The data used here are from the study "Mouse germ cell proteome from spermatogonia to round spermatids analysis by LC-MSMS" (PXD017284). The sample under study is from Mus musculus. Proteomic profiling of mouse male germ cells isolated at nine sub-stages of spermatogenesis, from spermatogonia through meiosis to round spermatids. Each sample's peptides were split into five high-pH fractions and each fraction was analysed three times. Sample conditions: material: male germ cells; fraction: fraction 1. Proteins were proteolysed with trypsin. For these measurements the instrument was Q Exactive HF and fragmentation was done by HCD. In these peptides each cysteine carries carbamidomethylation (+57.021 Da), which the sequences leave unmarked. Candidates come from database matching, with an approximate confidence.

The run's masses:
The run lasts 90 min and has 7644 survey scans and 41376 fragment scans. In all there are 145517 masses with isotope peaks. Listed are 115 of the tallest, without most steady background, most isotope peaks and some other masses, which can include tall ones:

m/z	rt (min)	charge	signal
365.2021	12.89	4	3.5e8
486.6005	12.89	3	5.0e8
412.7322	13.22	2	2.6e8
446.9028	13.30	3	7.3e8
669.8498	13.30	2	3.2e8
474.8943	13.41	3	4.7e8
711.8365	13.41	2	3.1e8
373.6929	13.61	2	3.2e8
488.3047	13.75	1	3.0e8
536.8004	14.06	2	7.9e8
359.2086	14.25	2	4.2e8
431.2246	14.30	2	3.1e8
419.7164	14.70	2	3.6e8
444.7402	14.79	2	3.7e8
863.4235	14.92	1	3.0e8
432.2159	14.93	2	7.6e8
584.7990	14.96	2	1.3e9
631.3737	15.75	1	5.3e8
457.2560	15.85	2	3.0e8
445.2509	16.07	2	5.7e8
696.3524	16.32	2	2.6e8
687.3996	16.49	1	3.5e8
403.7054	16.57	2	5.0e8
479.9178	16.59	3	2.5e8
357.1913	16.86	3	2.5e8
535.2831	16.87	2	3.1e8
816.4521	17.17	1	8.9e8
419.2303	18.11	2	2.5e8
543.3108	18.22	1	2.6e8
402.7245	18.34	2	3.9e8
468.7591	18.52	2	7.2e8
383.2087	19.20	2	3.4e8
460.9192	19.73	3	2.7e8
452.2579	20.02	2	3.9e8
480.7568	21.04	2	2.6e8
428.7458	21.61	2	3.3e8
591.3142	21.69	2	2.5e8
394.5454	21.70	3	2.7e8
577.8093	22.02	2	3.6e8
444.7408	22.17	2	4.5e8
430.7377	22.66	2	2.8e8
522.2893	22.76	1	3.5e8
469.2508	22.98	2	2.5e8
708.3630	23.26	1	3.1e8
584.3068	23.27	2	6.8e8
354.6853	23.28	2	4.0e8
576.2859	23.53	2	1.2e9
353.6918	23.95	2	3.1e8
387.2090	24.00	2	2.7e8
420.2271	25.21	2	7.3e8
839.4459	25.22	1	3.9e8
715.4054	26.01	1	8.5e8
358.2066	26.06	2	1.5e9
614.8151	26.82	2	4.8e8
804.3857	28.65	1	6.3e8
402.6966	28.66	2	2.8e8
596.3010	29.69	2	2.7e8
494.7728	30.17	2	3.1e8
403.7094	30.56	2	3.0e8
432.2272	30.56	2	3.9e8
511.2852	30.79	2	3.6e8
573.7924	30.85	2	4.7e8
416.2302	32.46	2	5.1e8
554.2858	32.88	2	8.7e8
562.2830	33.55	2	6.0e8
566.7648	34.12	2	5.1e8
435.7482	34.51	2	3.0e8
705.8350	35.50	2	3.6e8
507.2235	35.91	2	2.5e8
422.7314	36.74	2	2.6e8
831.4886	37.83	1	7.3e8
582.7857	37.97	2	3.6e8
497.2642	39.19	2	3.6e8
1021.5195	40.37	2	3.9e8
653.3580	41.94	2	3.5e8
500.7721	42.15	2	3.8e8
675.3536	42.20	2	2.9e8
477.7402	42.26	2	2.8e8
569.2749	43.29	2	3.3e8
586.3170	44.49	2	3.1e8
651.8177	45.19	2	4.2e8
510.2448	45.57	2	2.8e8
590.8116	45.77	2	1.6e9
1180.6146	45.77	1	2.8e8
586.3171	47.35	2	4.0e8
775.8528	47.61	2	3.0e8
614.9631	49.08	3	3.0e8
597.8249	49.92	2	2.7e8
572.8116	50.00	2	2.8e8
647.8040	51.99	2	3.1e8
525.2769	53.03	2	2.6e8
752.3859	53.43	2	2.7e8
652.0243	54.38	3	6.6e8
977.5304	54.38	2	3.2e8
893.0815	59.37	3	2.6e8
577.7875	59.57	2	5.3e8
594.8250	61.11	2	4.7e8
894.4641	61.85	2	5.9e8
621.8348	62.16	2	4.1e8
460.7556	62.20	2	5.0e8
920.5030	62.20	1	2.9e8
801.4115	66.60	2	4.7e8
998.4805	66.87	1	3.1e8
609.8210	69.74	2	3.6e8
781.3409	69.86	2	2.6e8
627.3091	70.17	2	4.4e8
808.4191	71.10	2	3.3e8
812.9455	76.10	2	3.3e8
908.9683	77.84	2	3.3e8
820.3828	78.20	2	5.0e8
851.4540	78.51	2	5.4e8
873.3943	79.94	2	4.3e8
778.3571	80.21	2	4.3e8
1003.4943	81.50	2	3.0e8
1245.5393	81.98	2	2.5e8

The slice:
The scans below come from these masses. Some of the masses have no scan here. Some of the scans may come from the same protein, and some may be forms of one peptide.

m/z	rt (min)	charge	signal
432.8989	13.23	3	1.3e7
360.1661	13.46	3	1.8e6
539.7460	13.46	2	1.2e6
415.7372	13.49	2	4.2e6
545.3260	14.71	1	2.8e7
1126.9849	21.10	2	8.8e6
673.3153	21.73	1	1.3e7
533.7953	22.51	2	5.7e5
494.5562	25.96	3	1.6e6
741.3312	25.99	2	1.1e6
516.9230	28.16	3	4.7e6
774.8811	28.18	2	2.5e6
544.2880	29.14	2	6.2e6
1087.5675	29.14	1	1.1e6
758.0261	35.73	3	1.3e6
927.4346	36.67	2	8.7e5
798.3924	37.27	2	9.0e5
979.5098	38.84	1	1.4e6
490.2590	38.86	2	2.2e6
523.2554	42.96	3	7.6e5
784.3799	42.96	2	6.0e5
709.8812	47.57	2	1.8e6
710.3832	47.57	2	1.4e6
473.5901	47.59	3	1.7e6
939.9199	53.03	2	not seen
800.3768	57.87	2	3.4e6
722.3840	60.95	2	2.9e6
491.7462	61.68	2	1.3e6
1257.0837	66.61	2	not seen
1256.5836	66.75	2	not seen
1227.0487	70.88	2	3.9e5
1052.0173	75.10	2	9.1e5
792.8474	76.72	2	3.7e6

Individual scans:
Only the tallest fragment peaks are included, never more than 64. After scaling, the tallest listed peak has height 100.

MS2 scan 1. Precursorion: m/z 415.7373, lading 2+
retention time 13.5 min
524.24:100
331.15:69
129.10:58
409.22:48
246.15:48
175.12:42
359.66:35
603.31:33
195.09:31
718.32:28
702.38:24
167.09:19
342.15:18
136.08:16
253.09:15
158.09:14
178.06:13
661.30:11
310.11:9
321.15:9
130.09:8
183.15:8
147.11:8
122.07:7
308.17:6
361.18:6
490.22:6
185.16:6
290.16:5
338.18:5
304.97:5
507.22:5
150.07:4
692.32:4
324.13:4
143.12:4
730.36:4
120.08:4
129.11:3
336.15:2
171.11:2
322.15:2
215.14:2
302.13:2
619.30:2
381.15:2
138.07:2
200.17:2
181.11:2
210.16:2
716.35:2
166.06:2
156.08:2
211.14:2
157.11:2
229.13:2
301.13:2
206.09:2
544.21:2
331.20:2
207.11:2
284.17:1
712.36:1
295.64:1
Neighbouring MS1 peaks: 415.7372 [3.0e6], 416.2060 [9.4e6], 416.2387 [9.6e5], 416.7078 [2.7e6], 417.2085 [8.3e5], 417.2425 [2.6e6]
Assigned peaks: 175.12 (y1 +R), 246.15 (y2 +A), 361.18 (y3 +D), 490.22 (y4 +E), 603.31 (y5 +L), 702.38 (y6 +V), 157.11 (y1-H2O), 158.09 (y1-NH3), 229.13 (y2-NH3), 210.16 (b2-H2O), 211.14 (b2-NH3), 200.17 (a2), 129.11 (imm R)
Rank 1: KVLEDAR
Est. probability: 99%

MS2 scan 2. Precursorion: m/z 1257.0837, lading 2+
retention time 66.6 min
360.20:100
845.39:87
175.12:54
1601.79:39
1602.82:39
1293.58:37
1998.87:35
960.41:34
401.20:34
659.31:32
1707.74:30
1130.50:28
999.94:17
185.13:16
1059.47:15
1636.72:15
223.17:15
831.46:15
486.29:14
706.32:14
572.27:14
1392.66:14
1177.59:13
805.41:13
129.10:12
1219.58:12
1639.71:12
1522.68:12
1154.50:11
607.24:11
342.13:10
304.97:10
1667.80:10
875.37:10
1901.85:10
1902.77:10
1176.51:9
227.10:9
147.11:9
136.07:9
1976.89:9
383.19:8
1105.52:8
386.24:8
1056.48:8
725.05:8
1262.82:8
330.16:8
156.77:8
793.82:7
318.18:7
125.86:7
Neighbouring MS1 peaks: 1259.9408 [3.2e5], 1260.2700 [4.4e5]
Assigned peaks: 175.12 (y1 +R), 360.20 (y3 +GQ), 572.27 (y5 +PD), 659.31 (y6 +S), 845.39 (y7 +W), 960.41 (y8 +D), 1059.47 (y9 +V), 1130.50 (y10 +A), 1293.58 (y11 +Y), 1392.66 (y12 +V), 1636.72 (y14 +DE), 1707.74 (y15 +A), 1901.85 (y17 +GH), 1998.87 (y18 +P), 999.94 (y18^2), 1056.48 (y19^2 +L), 185.13 (b2 +LA), 401.20 (b4 +TD), 805.41 (b8), 1219.58 (b12), 1667.80 (b16), 1105.52 (b21^2), 383.19 (b4-H2O), 330.16 (int. TDL), 607.24 (int. PGHADE), 136.07 (imm Y)
Rank 1: LATDLPGHADEVYAVDWSPDGQR selected as M+1
Est. probability: 99%

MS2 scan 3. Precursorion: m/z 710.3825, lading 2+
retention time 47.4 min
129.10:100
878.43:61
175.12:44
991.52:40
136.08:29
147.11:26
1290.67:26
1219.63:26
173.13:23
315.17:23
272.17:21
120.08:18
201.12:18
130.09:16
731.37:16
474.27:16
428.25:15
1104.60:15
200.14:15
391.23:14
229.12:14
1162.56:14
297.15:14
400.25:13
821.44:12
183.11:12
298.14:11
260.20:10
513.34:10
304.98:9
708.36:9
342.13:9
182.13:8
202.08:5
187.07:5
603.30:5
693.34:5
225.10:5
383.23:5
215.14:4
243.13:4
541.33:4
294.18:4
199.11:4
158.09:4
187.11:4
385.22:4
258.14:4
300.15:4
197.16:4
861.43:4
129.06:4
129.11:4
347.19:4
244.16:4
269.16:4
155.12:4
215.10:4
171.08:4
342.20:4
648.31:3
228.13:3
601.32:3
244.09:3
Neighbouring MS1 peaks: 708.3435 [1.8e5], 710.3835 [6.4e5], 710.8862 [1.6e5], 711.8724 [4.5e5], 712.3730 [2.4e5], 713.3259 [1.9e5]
Assigned peaks: 175.12 (y1 +R), 474.27 (y4 +GIE), 603.30 (y5 +E), 731.37 (y6 +Q), 878.43 (y7 +F), 991.52 (y8 +I), 1104.60 (y9 +I), 1219.63 (y10 +D), 1290.67 (y11 +A), 200.14 (b2 +KA), 315.17 (b3 +D), 428.25 (b4 +I), 541.33 (b5 +I), 158.09 (y1-NH3), 601.32 (y10-H2O^2), 182.13 (b2-H2O), 183.11 (b2-NH3), 297.15 (b3-H2O), 298.14 (b3-NH3), 400.25 (a4), 513.34 (a5), 187.07 (int. AD), 201.12 (int. DI-CO), 215.14 (int. IE-CO), 229.12 (int. DI), 243.13 (int. IE), 300.15 (int. ADI), 342.20 (int. DII), 120.08 (imm F), 129.11 (imm R)
Rank 1: KADIIFQEGIER selected as M+1
Est. probability: 99%

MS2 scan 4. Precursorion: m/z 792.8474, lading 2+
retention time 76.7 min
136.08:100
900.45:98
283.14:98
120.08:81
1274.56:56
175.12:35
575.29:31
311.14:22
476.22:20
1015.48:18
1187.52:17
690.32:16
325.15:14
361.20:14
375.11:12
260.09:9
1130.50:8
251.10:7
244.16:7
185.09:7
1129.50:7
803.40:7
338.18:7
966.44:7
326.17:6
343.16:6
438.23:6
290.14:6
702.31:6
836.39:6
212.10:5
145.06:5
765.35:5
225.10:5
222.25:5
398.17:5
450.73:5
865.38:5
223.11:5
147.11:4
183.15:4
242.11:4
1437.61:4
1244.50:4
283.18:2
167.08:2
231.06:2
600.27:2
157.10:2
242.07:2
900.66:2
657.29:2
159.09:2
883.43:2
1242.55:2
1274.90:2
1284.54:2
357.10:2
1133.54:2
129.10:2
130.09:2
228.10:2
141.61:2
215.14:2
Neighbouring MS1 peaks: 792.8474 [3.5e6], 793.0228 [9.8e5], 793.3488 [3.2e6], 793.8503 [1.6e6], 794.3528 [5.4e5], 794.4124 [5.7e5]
Assigned peaks: 175.12 (y1 +R), 290.14 (y2 +D), 476.22 (y3 +W), 575.29 (y4 +V), 690.32 (y5 +D), 803.40 (y6 +L), 900.45 (y7 +P), 450.73 (y7^2), 1015.48 (y8 +D), 1130.50 (y9 +D), 1187.52 (y10 +G), 1274.56 (y11 +S), 1437.61 (y12 +Y), 311.14 (b2 +FY), 398.17 (b3 +S), 883.43 (y7-NH3), 283.14 (a2), 145.06 (int. SG), 223.11 (int. YS-CO), 231.06 (int. DD), 242.07 (int. SGD-H2O), 251.10 (int. YS), 260.09 (int. SGD), 326.17 (int. DPL), 375.11 (int. SGDD), 120.08 (imm F), 136.08 (imm Y), 159.09 (imm W)
Rank 1: FYSGDDPLDVWDR
Est. probability: 99%

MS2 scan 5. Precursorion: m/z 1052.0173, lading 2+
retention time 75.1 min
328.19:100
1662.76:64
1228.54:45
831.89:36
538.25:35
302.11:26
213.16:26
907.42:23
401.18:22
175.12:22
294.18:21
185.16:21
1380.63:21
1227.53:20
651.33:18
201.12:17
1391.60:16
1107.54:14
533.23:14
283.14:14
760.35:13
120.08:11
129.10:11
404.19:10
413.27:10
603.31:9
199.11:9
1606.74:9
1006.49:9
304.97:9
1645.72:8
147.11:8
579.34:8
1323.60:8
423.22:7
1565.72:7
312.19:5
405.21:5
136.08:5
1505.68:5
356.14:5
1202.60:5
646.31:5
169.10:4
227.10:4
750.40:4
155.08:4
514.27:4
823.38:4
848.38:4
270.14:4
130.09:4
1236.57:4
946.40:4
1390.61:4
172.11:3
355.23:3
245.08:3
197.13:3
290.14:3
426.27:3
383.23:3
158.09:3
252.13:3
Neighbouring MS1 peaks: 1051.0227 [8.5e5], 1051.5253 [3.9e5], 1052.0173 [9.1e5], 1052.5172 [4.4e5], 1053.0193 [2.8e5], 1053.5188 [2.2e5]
Assigned peaks: 175.12 (y1 +R), 290.14 (y2 +D), 404.19 (y3 +N), 533.23 (y4 +E), 646.31 (y5 +I), 760.35 (y6 +N), 907.42 (y7 +F), 1006.49 (y8 +V), 1107.54 (y9 +T), 1236.57 (y10 +E), 1323.60 (y11 +S), 1380.63 (y12 +G), 1565.72 (y14 +GQ), 1662.76 (y15 +P), 831.89 (y15^2), 213.16 (b2 +VL), 328.19 (b3 +D), 158.09 (y1-NH3), 1645.72 (y15-NH3), 823.38 (y15-NH3^2), 185.16 (a2), 155.08 (int. PG), 201.12 (int. TV), 283.14 (int. PGQ), 120.08 (imm F)
Rank 1: VLDIPGQGSETVFNIENDR
Est. probability: 99%
Apparently also in the isolation window: APTLLTLYPAPDEDEAVER (2+), giving 169.10 (b2), 270.14 (b3), 383.23 (b4), 603.31 (y5), 1227.53 (y11), 1390.61 (y12)

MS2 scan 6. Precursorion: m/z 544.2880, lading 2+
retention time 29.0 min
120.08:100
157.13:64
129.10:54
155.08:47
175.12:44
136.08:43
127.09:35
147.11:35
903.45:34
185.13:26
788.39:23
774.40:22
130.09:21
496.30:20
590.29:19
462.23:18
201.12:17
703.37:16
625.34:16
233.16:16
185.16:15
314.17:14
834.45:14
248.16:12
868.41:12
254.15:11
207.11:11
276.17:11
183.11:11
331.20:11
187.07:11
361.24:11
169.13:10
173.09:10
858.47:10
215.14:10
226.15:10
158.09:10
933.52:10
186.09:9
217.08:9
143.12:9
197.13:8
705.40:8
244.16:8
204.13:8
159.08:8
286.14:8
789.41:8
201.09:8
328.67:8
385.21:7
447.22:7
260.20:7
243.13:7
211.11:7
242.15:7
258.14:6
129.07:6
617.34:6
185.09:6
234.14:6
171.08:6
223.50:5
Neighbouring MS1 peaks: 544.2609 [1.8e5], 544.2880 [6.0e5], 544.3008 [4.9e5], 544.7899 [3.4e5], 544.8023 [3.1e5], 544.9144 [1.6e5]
Assigned peaks: 175.12 (y1 +R), 276.17 (y2 +T), 462.23 (y4 +GE), 590.29 (y5 +Q), 703.37 (y6 +L), 774.40 (y7 +A), 903.45 (y8 +E), 185.13 (b2 +AI), 314.17 (b3 +E), 385.21 (b4 +A), 158.09 (y1-NH3), 157.13 (a2)
Rank 1: AIEALQGETR
Est. probability: 99%

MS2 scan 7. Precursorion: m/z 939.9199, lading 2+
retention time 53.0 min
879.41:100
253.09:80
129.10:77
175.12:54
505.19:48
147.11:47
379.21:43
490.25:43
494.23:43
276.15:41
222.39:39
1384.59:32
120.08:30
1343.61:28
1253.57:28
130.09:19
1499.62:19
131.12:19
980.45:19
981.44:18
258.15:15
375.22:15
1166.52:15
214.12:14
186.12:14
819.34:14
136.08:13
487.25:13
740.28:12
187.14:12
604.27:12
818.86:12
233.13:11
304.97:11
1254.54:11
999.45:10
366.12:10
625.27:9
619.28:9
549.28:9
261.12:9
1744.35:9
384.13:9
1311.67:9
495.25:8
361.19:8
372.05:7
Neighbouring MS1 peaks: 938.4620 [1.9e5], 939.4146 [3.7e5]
Assigned peaks: 147.11 (y1 +K), 276.15 (y2 +E), 375.22 (y3 +V), 490.25 (y4 +D), 619.28 (y5 +E), 879.41 (y7 +PY), 980.45 (y8 +T), 1166.52 (y9 +W), 1253.57 (y10 +S), 1384.59 (y11 +M), 1499.62 (y12 +D), 818.86 (y13^2 +H), 379.21 (b3 +LQH), 494.23 (b4 +D), 625.27 (b5 +M), 999.45 (b8 +SWT), 129.10 (y1-H2O), 130.09 (y1-NH3), 258.15 (y2-H2O), 361.19 (b3-H2O), 981.44 (b8-H2O), 233.13 (int. PY-CO), 253.09 (int. HD), 261.12 (int. PY), 384.13 (int. HDM), 505.19 (int. PYED), 136.08 (imm Y)
Rank 1: LQHDMSWTPYEDVEK selected as M+1
Est. probability: 99%

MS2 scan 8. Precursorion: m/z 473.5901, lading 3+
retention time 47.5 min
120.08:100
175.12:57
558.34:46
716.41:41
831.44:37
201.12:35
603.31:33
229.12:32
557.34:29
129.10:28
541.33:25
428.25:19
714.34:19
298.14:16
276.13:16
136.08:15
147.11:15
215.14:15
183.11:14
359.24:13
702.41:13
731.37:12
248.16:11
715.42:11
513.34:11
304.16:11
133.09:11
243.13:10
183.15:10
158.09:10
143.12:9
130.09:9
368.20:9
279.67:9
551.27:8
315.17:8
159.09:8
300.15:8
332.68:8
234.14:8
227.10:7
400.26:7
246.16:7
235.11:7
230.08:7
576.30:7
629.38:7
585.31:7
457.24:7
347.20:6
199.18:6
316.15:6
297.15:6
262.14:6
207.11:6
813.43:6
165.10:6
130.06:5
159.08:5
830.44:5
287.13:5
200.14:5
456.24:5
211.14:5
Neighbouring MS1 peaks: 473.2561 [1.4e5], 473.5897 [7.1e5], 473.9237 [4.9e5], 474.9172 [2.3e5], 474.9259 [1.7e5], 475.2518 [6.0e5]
Assigned peaks: 175.12 (y1 +R), 304.16 (y2 +E), 603.31 (y5 +EGI), 731.37 (y6 +Q), 200.14 (b2 +KA), 315.17 (b3 +D), 428.25 (b4 +I), 541.33 (b5 +I), 158.09 (y1-NH3), 287.13 (y2-NH3), 457.24 (y4-NH3), 714.34 (y6-NH3), 183.11 (b2-NH3), 297.15 (b3-H2O), 298.14 (b3-NH3), 400.26 (a4), 513.34 (a5), 300.15 (int. ADI), 120.08 (imm F)
Rank 1: KADIIFQEGIER
Est. probability: 99%

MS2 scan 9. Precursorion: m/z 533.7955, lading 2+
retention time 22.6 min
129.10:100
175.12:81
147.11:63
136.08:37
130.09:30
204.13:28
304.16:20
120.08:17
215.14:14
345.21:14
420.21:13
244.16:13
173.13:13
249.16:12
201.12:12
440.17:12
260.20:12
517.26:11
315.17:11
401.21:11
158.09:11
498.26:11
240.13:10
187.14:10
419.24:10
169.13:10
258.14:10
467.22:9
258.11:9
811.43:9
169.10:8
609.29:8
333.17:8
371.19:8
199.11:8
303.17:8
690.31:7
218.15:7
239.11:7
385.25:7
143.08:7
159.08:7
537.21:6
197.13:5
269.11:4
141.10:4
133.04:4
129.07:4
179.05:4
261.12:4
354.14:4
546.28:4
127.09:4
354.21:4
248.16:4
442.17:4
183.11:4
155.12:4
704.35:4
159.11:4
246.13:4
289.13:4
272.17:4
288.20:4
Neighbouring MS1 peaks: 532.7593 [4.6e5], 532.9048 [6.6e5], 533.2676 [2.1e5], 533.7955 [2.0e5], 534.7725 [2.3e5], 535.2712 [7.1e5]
Assigned peaks: 147.11 (y1 +K), 248.16 (y2 +T), 345.21 (y3 +P), 811.43 (y7), 143.08 (b2 +AA), 609.29 (b6), 129.10 (y1-H2O), 130.09 (y1-NH3), 401.21 (b8-H2O^2)
Rank 1: AAITHDIPTK
Est. probability: 90%

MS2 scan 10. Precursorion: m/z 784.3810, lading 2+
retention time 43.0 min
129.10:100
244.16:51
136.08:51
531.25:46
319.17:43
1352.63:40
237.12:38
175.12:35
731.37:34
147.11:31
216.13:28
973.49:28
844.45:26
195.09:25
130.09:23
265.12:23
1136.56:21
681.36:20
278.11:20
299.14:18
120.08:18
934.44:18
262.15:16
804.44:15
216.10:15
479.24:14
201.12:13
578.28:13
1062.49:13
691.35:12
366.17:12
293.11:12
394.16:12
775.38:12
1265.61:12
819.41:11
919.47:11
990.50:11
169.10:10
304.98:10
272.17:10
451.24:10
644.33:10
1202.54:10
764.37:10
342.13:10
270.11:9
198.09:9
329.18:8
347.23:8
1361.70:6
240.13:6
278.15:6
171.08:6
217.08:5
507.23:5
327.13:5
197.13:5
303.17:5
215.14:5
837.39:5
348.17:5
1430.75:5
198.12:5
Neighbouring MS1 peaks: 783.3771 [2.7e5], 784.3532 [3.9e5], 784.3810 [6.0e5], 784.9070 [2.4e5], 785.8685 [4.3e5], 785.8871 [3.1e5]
Assigned peaks: 175.12 (y1 +R), 319.17 (y3 +SG), 531.25 (y5 +PD), 644.33 (y6 +I), 731.37 (y7 +S), 844.45 (y8 +L), 973.49 (y9 +E), 1136.56 (y10 +Y), 1265.61 (y11 +E), 1352.63 (y12 +S), 216.13 (b2 +SK), 303.17 (b3 +S), 837.39 (b7), 198.12 (b2-H2O), 775.38 (parent-H2O^2), 136.08 (imm Y)
Rank 1: SKSEYELSIPDSGR
Est. probability: 99%

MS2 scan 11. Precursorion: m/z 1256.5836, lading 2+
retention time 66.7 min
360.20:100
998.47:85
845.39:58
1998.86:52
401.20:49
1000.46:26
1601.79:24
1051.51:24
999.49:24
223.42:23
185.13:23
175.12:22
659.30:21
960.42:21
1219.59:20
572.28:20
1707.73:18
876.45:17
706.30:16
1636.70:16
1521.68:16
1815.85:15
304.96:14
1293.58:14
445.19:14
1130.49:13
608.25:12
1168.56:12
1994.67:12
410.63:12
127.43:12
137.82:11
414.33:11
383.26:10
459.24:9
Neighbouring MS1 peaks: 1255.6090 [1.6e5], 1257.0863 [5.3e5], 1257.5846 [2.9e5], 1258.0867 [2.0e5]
Assigned peaks: 175.12 (y1 +R), 360.20 (y3 +GQ), 572.28 (y5 +PD), 659.30 (y6 +S), 845.39 (y7 +W), 960.42 (y8 +D), 1293.58 (y11 +YAV), 1521.68 (y13 +EV), 1636.70 (y14 +D), 1707.73 (y15 +A), 1998.86 (y18 +PGH), 185.13 (b2 +LA), 401.20 (b4 +TD), 876.45 (b9), 1219.59 (b12 +DEV)
Rank 1: LATDLPGHADEVYAVDWSPDGQR
Est. probability: 99%

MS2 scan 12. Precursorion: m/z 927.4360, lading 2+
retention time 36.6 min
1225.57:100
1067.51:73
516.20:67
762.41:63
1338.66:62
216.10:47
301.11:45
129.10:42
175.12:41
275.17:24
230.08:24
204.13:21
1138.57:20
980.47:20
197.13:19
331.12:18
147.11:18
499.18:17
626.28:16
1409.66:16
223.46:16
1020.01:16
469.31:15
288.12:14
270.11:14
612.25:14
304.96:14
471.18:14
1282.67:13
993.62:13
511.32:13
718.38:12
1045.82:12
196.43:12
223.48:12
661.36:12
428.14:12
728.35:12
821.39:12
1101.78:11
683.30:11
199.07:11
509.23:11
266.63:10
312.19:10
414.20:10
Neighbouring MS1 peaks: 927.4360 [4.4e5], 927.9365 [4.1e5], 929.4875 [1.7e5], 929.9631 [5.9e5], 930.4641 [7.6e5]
Assigned peaks: 147.11 (y1 +K), 204.13 (y2 +G), 275.17 (y3 +A), 980.47 (y10), 1067.51 (y11 +S), 1138.57 (y12 +A), 1225.57 (y13 +S), 1338.66 (y14 +L), 216.10 (b2 +SQ), 331.12 (b3 +D), 516.20 (b5 +NA), 129.10 (y1-H2O), 199.07 (b2-NH3), 428.14 (b4-NH3), 499.18 (b5-NH3), 612.25 (b6-NH3), 230.08 (int. DN), 301.11 (int. DNA), 414.20 (int. DNAL)
Rank 1: SQDNALSASSETSSTLAGK
Est. probability: 99%

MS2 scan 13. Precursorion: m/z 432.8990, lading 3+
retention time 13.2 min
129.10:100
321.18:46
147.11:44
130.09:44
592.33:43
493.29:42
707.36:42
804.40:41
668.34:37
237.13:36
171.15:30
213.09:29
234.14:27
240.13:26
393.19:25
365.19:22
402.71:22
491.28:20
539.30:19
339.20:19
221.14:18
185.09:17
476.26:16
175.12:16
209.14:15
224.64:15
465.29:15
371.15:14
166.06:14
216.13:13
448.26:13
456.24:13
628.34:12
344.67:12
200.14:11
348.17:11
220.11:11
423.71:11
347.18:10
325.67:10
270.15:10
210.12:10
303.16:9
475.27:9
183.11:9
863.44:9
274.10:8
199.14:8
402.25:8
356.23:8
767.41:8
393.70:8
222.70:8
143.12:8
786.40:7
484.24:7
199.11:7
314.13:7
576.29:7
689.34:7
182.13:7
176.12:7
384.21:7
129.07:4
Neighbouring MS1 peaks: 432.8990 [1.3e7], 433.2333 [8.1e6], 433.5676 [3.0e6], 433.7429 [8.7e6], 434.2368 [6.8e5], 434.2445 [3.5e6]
Assigned peaks: none made
Rank 1: none found

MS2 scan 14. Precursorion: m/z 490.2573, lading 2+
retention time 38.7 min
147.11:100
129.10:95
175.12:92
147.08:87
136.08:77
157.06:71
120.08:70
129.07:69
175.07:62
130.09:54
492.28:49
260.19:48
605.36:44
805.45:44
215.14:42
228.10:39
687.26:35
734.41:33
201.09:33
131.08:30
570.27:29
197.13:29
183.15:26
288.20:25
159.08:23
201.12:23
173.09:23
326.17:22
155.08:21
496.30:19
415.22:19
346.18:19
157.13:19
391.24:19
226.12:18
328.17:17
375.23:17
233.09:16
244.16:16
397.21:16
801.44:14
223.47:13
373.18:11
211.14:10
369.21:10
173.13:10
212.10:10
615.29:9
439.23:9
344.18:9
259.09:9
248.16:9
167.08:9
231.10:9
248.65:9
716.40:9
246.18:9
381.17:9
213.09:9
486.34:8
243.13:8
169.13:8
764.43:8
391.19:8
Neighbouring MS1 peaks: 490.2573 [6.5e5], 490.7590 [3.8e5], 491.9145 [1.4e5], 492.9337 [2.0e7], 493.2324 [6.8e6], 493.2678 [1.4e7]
Assigned peaks: 147.11 (y1 +K), 260.19 (y2 +I), 391.24 (y3 +M), 492.28 (y4 +T), 605.36 (y5 +L), 734.41 (y6 +E), 805.45 (y7 +A), 175.07 (b2 +SS), 129.10 (y1-H2O), 130.09 (y1-NH3), 716.40 (y6-H2O), 157.06 (b2-H2O), 228.10 (b3-H2O), 147.08 (a2), 326.17 (int. ELT-H2O), 328.17 (int. LTM-H2O), 344.18 (int. ELT), 346.18 (int. LTM), 415.22 (int. AELT)
Rank 1: SSAELTMIK
Est. probability: 99%

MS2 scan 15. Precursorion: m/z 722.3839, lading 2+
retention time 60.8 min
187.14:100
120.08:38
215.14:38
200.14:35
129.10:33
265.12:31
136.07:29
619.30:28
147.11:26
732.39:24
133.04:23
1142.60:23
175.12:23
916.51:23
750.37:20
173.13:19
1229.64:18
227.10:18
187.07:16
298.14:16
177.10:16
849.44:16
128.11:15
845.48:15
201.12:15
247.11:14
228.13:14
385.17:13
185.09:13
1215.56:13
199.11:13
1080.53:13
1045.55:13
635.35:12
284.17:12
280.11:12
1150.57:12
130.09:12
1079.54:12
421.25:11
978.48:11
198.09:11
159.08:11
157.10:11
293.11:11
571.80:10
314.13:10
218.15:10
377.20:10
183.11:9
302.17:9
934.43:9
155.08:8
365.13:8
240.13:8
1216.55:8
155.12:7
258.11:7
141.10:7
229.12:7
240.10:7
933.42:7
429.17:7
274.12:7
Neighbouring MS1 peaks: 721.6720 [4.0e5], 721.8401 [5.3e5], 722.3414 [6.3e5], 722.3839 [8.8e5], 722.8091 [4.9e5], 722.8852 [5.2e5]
Assigned peaks: 147.11 (y1 +K), 619.30 (y5), 732.39 (y6 +L), 845.48 (y7 +L), 916.51 (y8 +A), 1045.55 (y9 +E), 1142.60 (y10 +P), 571.80 (y10^2), 1229.64 (y11 +S), 215.14 (b2 +TI), 302.17 (b3 +S), 129.10 (y1-H2O), 130.09 (y1-NH3), 187.14 (a2), 298.14 (int. PEA), 314.13 (int. SPE), 385.17 (int. SPEA)
Rank 1: TISPEALLTQQDK
Est. probability: 99%

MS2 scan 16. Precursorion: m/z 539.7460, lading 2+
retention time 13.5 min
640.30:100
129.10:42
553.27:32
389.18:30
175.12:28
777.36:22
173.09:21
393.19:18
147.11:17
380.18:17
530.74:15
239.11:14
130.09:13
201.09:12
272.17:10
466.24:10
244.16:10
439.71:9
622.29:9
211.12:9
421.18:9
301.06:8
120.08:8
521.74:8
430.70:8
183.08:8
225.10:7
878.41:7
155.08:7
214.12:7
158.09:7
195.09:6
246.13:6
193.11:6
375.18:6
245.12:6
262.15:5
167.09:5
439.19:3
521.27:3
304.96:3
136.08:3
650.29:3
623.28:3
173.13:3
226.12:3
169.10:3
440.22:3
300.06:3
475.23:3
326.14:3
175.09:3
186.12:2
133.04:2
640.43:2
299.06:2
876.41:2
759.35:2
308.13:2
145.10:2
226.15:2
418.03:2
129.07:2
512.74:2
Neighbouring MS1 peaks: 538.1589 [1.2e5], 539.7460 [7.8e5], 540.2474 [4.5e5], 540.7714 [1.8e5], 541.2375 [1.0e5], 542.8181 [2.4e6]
Assigned peaks: 175.12 (y1 +R), 262.15 (y2 +S), 466.24 (y4 +GF), 553.27 (y5 +S), 640.30 (y6 +S), 777.36 (y7 +H), 389.18 (y7^2), 878.41 (y8 +T), 439.71 (y8^2), 475.23 (y9^2 +A), 201.09 (b2 +EA), 439.19 (b4 +TH), 158.09 (y1-NH3), 245.12 (y2-NH3), 622.29 (y6-H2O), 623.28 (y6-NH3), 759.35 (y7-H2O), 380.18 (y7-H2O^2), 430.70 (y8-H2O^2), 183.08 (b2-H2O), 421.18 (b4-H2O), 173.09 (a2), 530.74 (parent-H2O^2), 211.12 (int. TH-CO), 225.10 (int. HS), 239.11 (int. TH), 308.13 (int. THS-H2O), 326.14 (int. THS), 120.08 (imm F)
Rank 1: EATHSSGFSR
Est. probability: 99%

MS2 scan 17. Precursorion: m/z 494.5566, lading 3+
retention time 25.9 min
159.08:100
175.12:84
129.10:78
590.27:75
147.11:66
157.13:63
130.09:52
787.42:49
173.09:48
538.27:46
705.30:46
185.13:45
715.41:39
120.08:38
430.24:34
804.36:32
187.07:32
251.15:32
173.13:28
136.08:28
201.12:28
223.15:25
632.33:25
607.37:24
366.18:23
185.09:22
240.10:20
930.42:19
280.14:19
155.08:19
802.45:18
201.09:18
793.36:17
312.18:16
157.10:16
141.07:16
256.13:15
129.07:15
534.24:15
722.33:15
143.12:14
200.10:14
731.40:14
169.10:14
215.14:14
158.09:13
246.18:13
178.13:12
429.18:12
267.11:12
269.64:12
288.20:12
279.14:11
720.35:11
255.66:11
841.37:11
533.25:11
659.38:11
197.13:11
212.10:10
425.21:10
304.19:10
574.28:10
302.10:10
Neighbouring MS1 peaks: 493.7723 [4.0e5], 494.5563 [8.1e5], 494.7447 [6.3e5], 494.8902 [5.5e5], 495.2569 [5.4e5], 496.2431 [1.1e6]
Assigned peaks: 147.11 (y1 +K), 246.18 (y2 +V), 722.33 (y6), 793.36 (y7 +A), 930.42 (y8 +H), 534.24 (y9^2 +H), 187.07 (b2 +DA), 302.10 (b3 +D), 129.10 (y1-H2O), 130.09 (y1-NH3), 705.30 (y6-NH3), 159.08 (a2), 280.14 (int. HAA), 366.18 (int. DLH)
Rank 1: DADLHHAACNMVK
Est. probability: 99%

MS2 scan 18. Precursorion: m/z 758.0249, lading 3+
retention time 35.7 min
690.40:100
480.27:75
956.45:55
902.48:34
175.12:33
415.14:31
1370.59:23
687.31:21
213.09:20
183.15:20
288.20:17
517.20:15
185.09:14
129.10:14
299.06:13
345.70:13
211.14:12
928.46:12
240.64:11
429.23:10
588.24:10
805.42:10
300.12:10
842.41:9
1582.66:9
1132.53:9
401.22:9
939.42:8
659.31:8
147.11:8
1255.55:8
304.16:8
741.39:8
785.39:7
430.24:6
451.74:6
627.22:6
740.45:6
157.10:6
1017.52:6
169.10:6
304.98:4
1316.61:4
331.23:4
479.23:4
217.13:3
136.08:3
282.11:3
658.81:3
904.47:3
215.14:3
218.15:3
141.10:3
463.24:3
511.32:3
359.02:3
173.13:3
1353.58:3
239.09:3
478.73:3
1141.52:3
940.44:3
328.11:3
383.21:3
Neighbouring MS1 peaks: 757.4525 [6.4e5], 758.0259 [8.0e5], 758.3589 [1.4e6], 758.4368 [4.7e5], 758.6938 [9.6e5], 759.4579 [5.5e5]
Assigned peaks: 175.12 (y1 +R), 383.21 (y3 +AH), 480.27 (y4 +P), 240.64 (y4^2), 690.40 (y6 +PL), 345.70 (y6^2), 805.42 (y7 +D), 902.48 (y8 +P), 451.74 (y8^2), 1017.52 (y9 +D), 1132.53 (y10 +D), 1316.61 (y12 +PS), 658.81 (y12^2), 401.22 (b3 +PFR), 785.39 (b7), 842.41 (b8 +G), 956.45 (b9 +N), 478.73 (b9^2), 1255.55 (b12 +PSD), 1370.59 (b13 +D), 1582.66 (b15 +PD), 463.24 (y4-NH3), 939.42 (b9-NH3), 1353.58 (b13-NH3), 217.13 (a2), 928.46 (a9), 141.10 (int. PA-CO), 157.10 (int. PS-CO), 169.10 (int. PA), 183.15 (int. PL-CO), 185.09 (int. PS), 211.14 (int. PL), 213.09 (int. DP), 282.11 (int. PSD-H2O), 300.12 (int. PSD), 328.11 (int. DDP), 415.14 (int. PSDD), 627.22 (int. PSDDPD)
Rank 1: PFRPASEGNPSDDPDPLPAHR
Est. probability: 99%

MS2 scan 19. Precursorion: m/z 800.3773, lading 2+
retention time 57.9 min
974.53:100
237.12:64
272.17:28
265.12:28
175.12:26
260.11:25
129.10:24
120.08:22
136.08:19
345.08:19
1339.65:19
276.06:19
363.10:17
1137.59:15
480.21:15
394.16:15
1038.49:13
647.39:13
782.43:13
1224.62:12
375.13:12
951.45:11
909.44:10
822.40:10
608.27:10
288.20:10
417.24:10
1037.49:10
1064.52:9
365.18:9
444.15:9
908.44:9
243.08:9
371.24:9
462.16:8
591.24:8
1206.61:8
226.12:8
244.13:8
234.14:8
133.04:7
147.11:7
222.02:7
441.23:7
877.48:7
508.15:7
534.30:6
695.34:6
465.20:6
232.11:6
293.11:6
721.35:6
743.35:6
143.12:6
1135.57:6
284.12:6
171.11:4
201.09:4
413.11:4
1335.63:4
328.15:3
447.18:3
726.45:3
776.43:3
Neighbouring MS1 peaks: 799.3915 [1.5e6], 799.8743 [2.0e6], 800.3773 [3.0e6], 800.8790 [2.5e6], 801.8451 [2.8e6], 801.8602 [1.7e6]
Assigned peaks: 147.11 (y1 +K), 234.14 (y2 +S), 365.18 (y3 +M), 480.21 (y4 +N[Deamidated]), 608.27 (y5 +Q), 721.35 (y6 +I), 822.40 (y7 +T), 951.45 (y8 +E), 1064.52 (y9 +L), 1135.57 (y10 +A), 1206.61 (y11 +A), 1335.63 (y12 +E), 265.12 (b2 +TY), 394.16 (b3 +E), 465.20 (b4 +A), 129.10 (y1-H2O), 591.24 (y5-NH3), 447.18 (b4-H2O), 237.12 (a2), 136.08 (imm Y)
Rank 1: TYEAALETIQN[Deamidated]MSK
Est. probability: 99%
Apparently also in the isolation window: VCDSYPTELYVPR (2+), giving 175.12 (y1), 260.11 (b2), 272.17 (y2), 371.24 (y3), 375.13 (b3), 462.16 (b4), 534.30 (y4), 647.39 (y5), 776.43 (y6), 877.48 (y7), 974.53 (y8), 1137.59 (y9), 1224.62 (y10), 1339.65 (y11)

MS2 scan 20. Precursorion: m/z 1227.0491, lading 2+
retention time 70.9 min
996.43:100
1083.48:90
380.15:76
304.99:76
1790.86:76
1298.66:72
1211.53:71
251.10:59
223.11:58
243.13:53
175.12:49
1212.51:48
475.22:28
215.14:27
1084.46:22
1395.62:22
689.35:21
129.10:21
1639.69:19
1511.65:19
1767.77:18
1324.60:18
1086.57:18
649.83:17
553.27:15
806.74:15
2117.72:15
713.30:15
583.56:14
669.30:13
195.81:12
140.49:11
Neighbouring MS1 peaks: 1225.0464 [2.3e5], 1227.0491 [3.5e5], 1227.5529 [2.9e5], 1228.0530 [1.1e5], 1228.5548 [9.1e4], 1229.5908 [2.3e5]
Assigned peaks: 175.12 (y1 +R), 553.27 (y4 +SQY), 713.30 (y5 +C), 996.43 (y7 +PW), 1083.48 (y8 +S), 1211.53 (y9 +Q), 1324.60 (y10 +I), 1395.62 (y11 +A), 1639.69 (y13 +ED), 1767.77 (y15 +GA), 243.13 (b2 +LE), 669.30 (b6-NH3), 215.14 (a2)
Rank 1: LELTNDGAEDAIQSPWCSQYR
Est. probability: 99%

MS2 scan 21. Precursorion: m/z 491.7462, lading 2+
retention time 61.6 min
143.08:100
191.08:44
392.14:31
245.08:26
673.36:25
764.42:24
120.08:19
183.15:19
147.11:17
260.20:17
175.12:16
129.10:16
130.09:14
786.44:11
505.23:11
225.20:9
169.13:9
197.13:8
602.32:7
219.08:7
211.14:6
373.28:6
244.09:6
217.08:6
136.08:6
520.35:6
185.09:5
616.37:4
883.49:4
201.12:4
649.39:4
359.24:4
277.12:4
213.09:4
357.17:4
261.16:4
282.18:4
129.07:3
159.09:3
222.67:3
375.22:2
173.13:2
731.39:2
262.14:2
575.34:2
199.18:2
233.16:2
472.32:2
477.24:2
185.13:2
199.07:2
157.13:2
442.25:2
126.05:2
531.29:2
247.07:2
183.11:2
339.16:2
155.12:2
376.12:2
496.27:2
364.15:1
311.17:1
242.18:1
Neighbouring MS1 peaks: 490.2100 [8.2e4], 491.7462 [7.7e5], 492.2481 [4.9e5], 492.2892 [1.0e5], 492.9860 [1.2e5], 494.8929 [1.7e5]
Assigned peaks: 147.11 (y1 +K), 260.20 (y2 +L), 373.28 (y3 +L), 520.35 (y4 +F), 649.39 (y5 +E), 764.42 (y6 +D), 219.08 (b2 +SM), 129.10 (y1-H2O), 130.09 (y1-NH3), 242.18 (y2-H2O), 191.08 (a2), 376.12 (int. MDE), 392.14 (int. DEF), 505.23 (int. DEFL), 120.08 (imm F)
Rank 1: SMDEFLLK
Est. probability: 99%

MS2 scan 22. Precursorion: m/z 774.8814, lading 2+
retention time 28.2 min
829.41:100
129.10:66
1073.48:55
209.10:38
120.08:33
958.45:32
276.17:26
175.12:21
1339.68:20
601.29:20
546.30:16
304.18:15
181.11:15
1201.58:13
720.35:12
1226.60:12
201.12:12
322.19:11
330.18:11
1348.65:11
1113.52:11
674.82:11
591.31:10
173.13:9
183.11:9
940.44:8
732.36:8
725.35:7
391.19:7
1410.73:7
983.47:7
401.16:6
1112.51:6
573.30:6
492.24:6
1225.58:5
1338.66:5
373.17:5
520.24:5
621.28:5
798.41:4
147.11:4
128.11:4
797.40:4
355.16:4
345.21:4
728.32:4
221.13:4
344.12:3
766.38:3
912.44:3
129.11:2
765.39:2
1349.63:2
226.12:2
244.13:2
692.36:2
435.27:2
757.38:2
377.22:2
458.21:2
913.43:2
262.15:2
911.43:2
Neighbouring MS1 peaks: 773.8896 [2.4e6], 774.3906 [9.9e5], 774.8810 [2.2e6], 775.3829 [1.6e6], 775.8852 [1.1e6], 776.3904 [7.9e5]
Assigned peaks: 175.12 (y1 +R), 546.30 (y6), 732.36 (y8 +GE), 829.41 (y9 +P), 958.45 (y10 +E), 1073.48 (y11 +D), 1201.58 (y12 +K), 601.29 (y12^2), 1348.65 (y13 +F), 674.82 (y13^2), 725.35 (y14^2 +T), 201.12 (b2 +VT), 591.31 (b5 +FKD), 720.35 (b6 +E), 940.44 (y10-H2O), 183.11 (b2-H2O), 330.18 (b3-H2O), 573.30 (b5-H2O), 173.13 (a2), 692.36 (a6), 766.38 (parent-NH3^2), 244.13 (int. KD), 276.17 (int. FK), 355.16 (int. KDE-H2O), 373.17 (int. KDE), 377.22 (int. TFK), 391.19 (int. FKD), 492.24 (int. TFKD), 520.24 (int. FKDE), 120.08 (imm F), 129.11 (imm R)
Rank 1: VTFKDEPGEGSGVAR
Est. probability: 99%

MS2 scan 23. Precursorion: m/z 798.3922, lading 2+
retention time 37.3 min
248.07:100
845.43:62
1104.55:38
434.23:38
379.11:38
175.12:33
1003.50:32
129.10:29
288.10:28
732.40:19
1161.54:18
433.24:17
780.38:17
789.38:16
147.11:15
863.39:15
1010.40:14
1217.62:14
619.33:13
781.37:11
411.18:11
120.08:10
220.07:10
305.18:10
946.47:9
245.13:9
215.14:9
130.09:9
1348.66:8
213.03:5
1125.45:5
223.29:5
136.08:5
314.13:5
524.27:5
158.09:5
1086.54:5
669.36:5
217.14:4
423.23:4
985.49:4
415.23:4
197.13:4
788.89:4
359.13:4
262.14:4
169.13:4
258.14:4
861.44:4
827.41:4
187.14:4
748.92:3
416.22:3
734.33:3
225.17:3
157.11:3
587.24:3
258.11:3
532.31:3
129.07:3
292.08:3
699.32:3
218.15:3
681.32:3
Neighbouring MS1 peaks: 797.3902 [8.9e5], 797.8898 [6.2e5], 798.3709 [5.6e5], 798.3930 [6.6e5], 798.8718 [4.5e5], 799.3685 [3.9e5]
Assigned peaks: 175.12 (y1 +R), 434.23 (y4 +TAS), 734.33 (y7 +NAD), 863.39 (y8 +E), 732.40 (b6), 861.44 (b7 +E), 1161.54 (b10 +NAD), 157.11 (y1-H2O), 158.09 (y1-NH3), 245.13 (y2-NH3), 788.89 (parent-H2O^2), 789.38 (parent-NH3^2), 120.08 (imm F)
Rank 1: RITVFDENADTASR selected as M+1
Est. probability: 65%

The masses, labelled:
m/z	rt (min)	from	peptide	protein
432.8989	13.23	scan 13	unassigned	-
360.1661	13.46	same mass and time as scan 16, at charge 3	EATHSSGFSR	Bub1b
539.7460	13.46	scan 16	EATHSSGFSR	Bub1b
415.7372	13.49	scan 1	KVLEDAR	Uncharacterized protein C1orf50 homolog (Q5EBG8)
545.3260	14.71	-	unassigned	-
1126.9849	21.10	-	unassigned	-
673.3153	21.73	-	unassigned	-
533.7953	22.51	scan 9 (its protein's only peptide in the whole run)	AAITHDIPTK	Blzf1 (rests on one peptide)
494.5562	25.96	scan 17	DADLHHAACNMVK	Uncharacterized protein C1orf50 homolog (Q5EBG8)
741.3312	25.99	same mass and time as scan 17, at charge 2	DADLHHAACNMVK	Uncharacterized protein C1orf50 homolog (Q5EBG8)
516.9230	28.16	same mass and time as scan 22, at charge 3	VTFKDEPGEGSGVAR	Ubr5
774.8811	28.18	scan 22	VTFKDEPGEGSGVAR	Ubr5
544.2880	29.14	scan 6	AIEALQGETR	Bub1b
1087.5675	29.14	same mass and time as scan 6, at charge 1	AIEALQGETR	Bub1b
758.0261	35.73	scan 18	PFRPASEGNPSDDPDPLPAHR	Ubr5
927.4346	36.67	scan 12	SQDNALSASSETSSTLAGK	Myo9a
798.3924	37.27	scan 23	RITVFDENADTASR selected as M+1 (uncertain)	Bub1b, if the peptide is right
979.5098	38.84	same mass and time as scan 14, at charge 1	SSAELTMIK	Bub1b
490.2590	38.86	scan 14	SSAELTMIK	Bub1b
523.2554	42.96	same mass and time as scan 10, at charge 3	SKSEYELSIPDSGR	Pkn2
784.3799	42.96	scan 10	SKSEYELSIPDSGR	Pkn2
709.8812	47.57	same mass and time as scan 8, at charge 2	KADIIFQEGIER	Bub1b
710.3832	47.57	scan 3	KADIIFQEGIER selected as M+1	Bub1b
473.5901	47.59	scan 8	KADIIFQEGIER	Bub1b
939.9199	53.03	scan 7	LQHDMSWTPYEDVEK selected as M+1	Uncharacterized protein C1orf50 homolog (Q5EBG8)
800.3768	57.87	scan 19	TYEAALETIQN[Deamidated]MSK	Psmd11
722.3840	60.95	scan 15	TISPEALLTQQDK	Bub1b
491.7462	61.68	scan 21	SMDEFLLK	Myo9a
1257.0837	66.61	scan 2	LATDLPGHADEVYAVDWSPDGQR selected as M+1	Nle1
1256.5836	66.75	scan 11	LATDLPGHADEVYAVDWSPDGQR	Nle1
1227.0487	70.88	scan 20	LELTNDGAEDAIQSPWCSQYR	Bub1b
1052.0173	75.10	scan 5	VLDIPGQGSETVFNIENDR	Pkn2
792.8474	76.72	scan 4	FYSGDDPLDVWDR	Bub1b

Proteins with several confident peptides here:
- Scans 1, 7 and 17: 3 peptides of Uncharacterized protein C1orf50 homolog (Q5EBG8). These scans cover residues 94-100, 102-114 and 154-168 of its 199 residues.
- Scans 3, 4, 6, 8, 14, 15, 16 and 20: 7 peptides of Mitotic checkpoint serine/threonine-protein kinase BUB1 beta (Bub1b, Q9Z1S0). These scans cover residues 62-74, 99-108, 164-175, 667-676, 696-716, 776-784 and 1031-1043 of its 1052 residues. Scan 23 may belong here too.
- Scans 5 and 10: 2 peptides of Serine/threonine-protein kinase N2 (Pkn2, Q8BWW9). These scans cover residues 594-612 and 619-632 of its 983 residues.
- Scans 12 and 21: 2 peptides of Unconventional myosin-IXa (Myo9a, Q8C170). These scans cover residues 1368-1386 and 1869-1876 of its 2542 residues.
- Scans 18 and 22: 2 peptides of E3 ubiquitin-protein ligase UBR5 (Ubr5, Q80TP3). These scans cover residues 2273-2287 and 2368-2388 of its 2792 residues.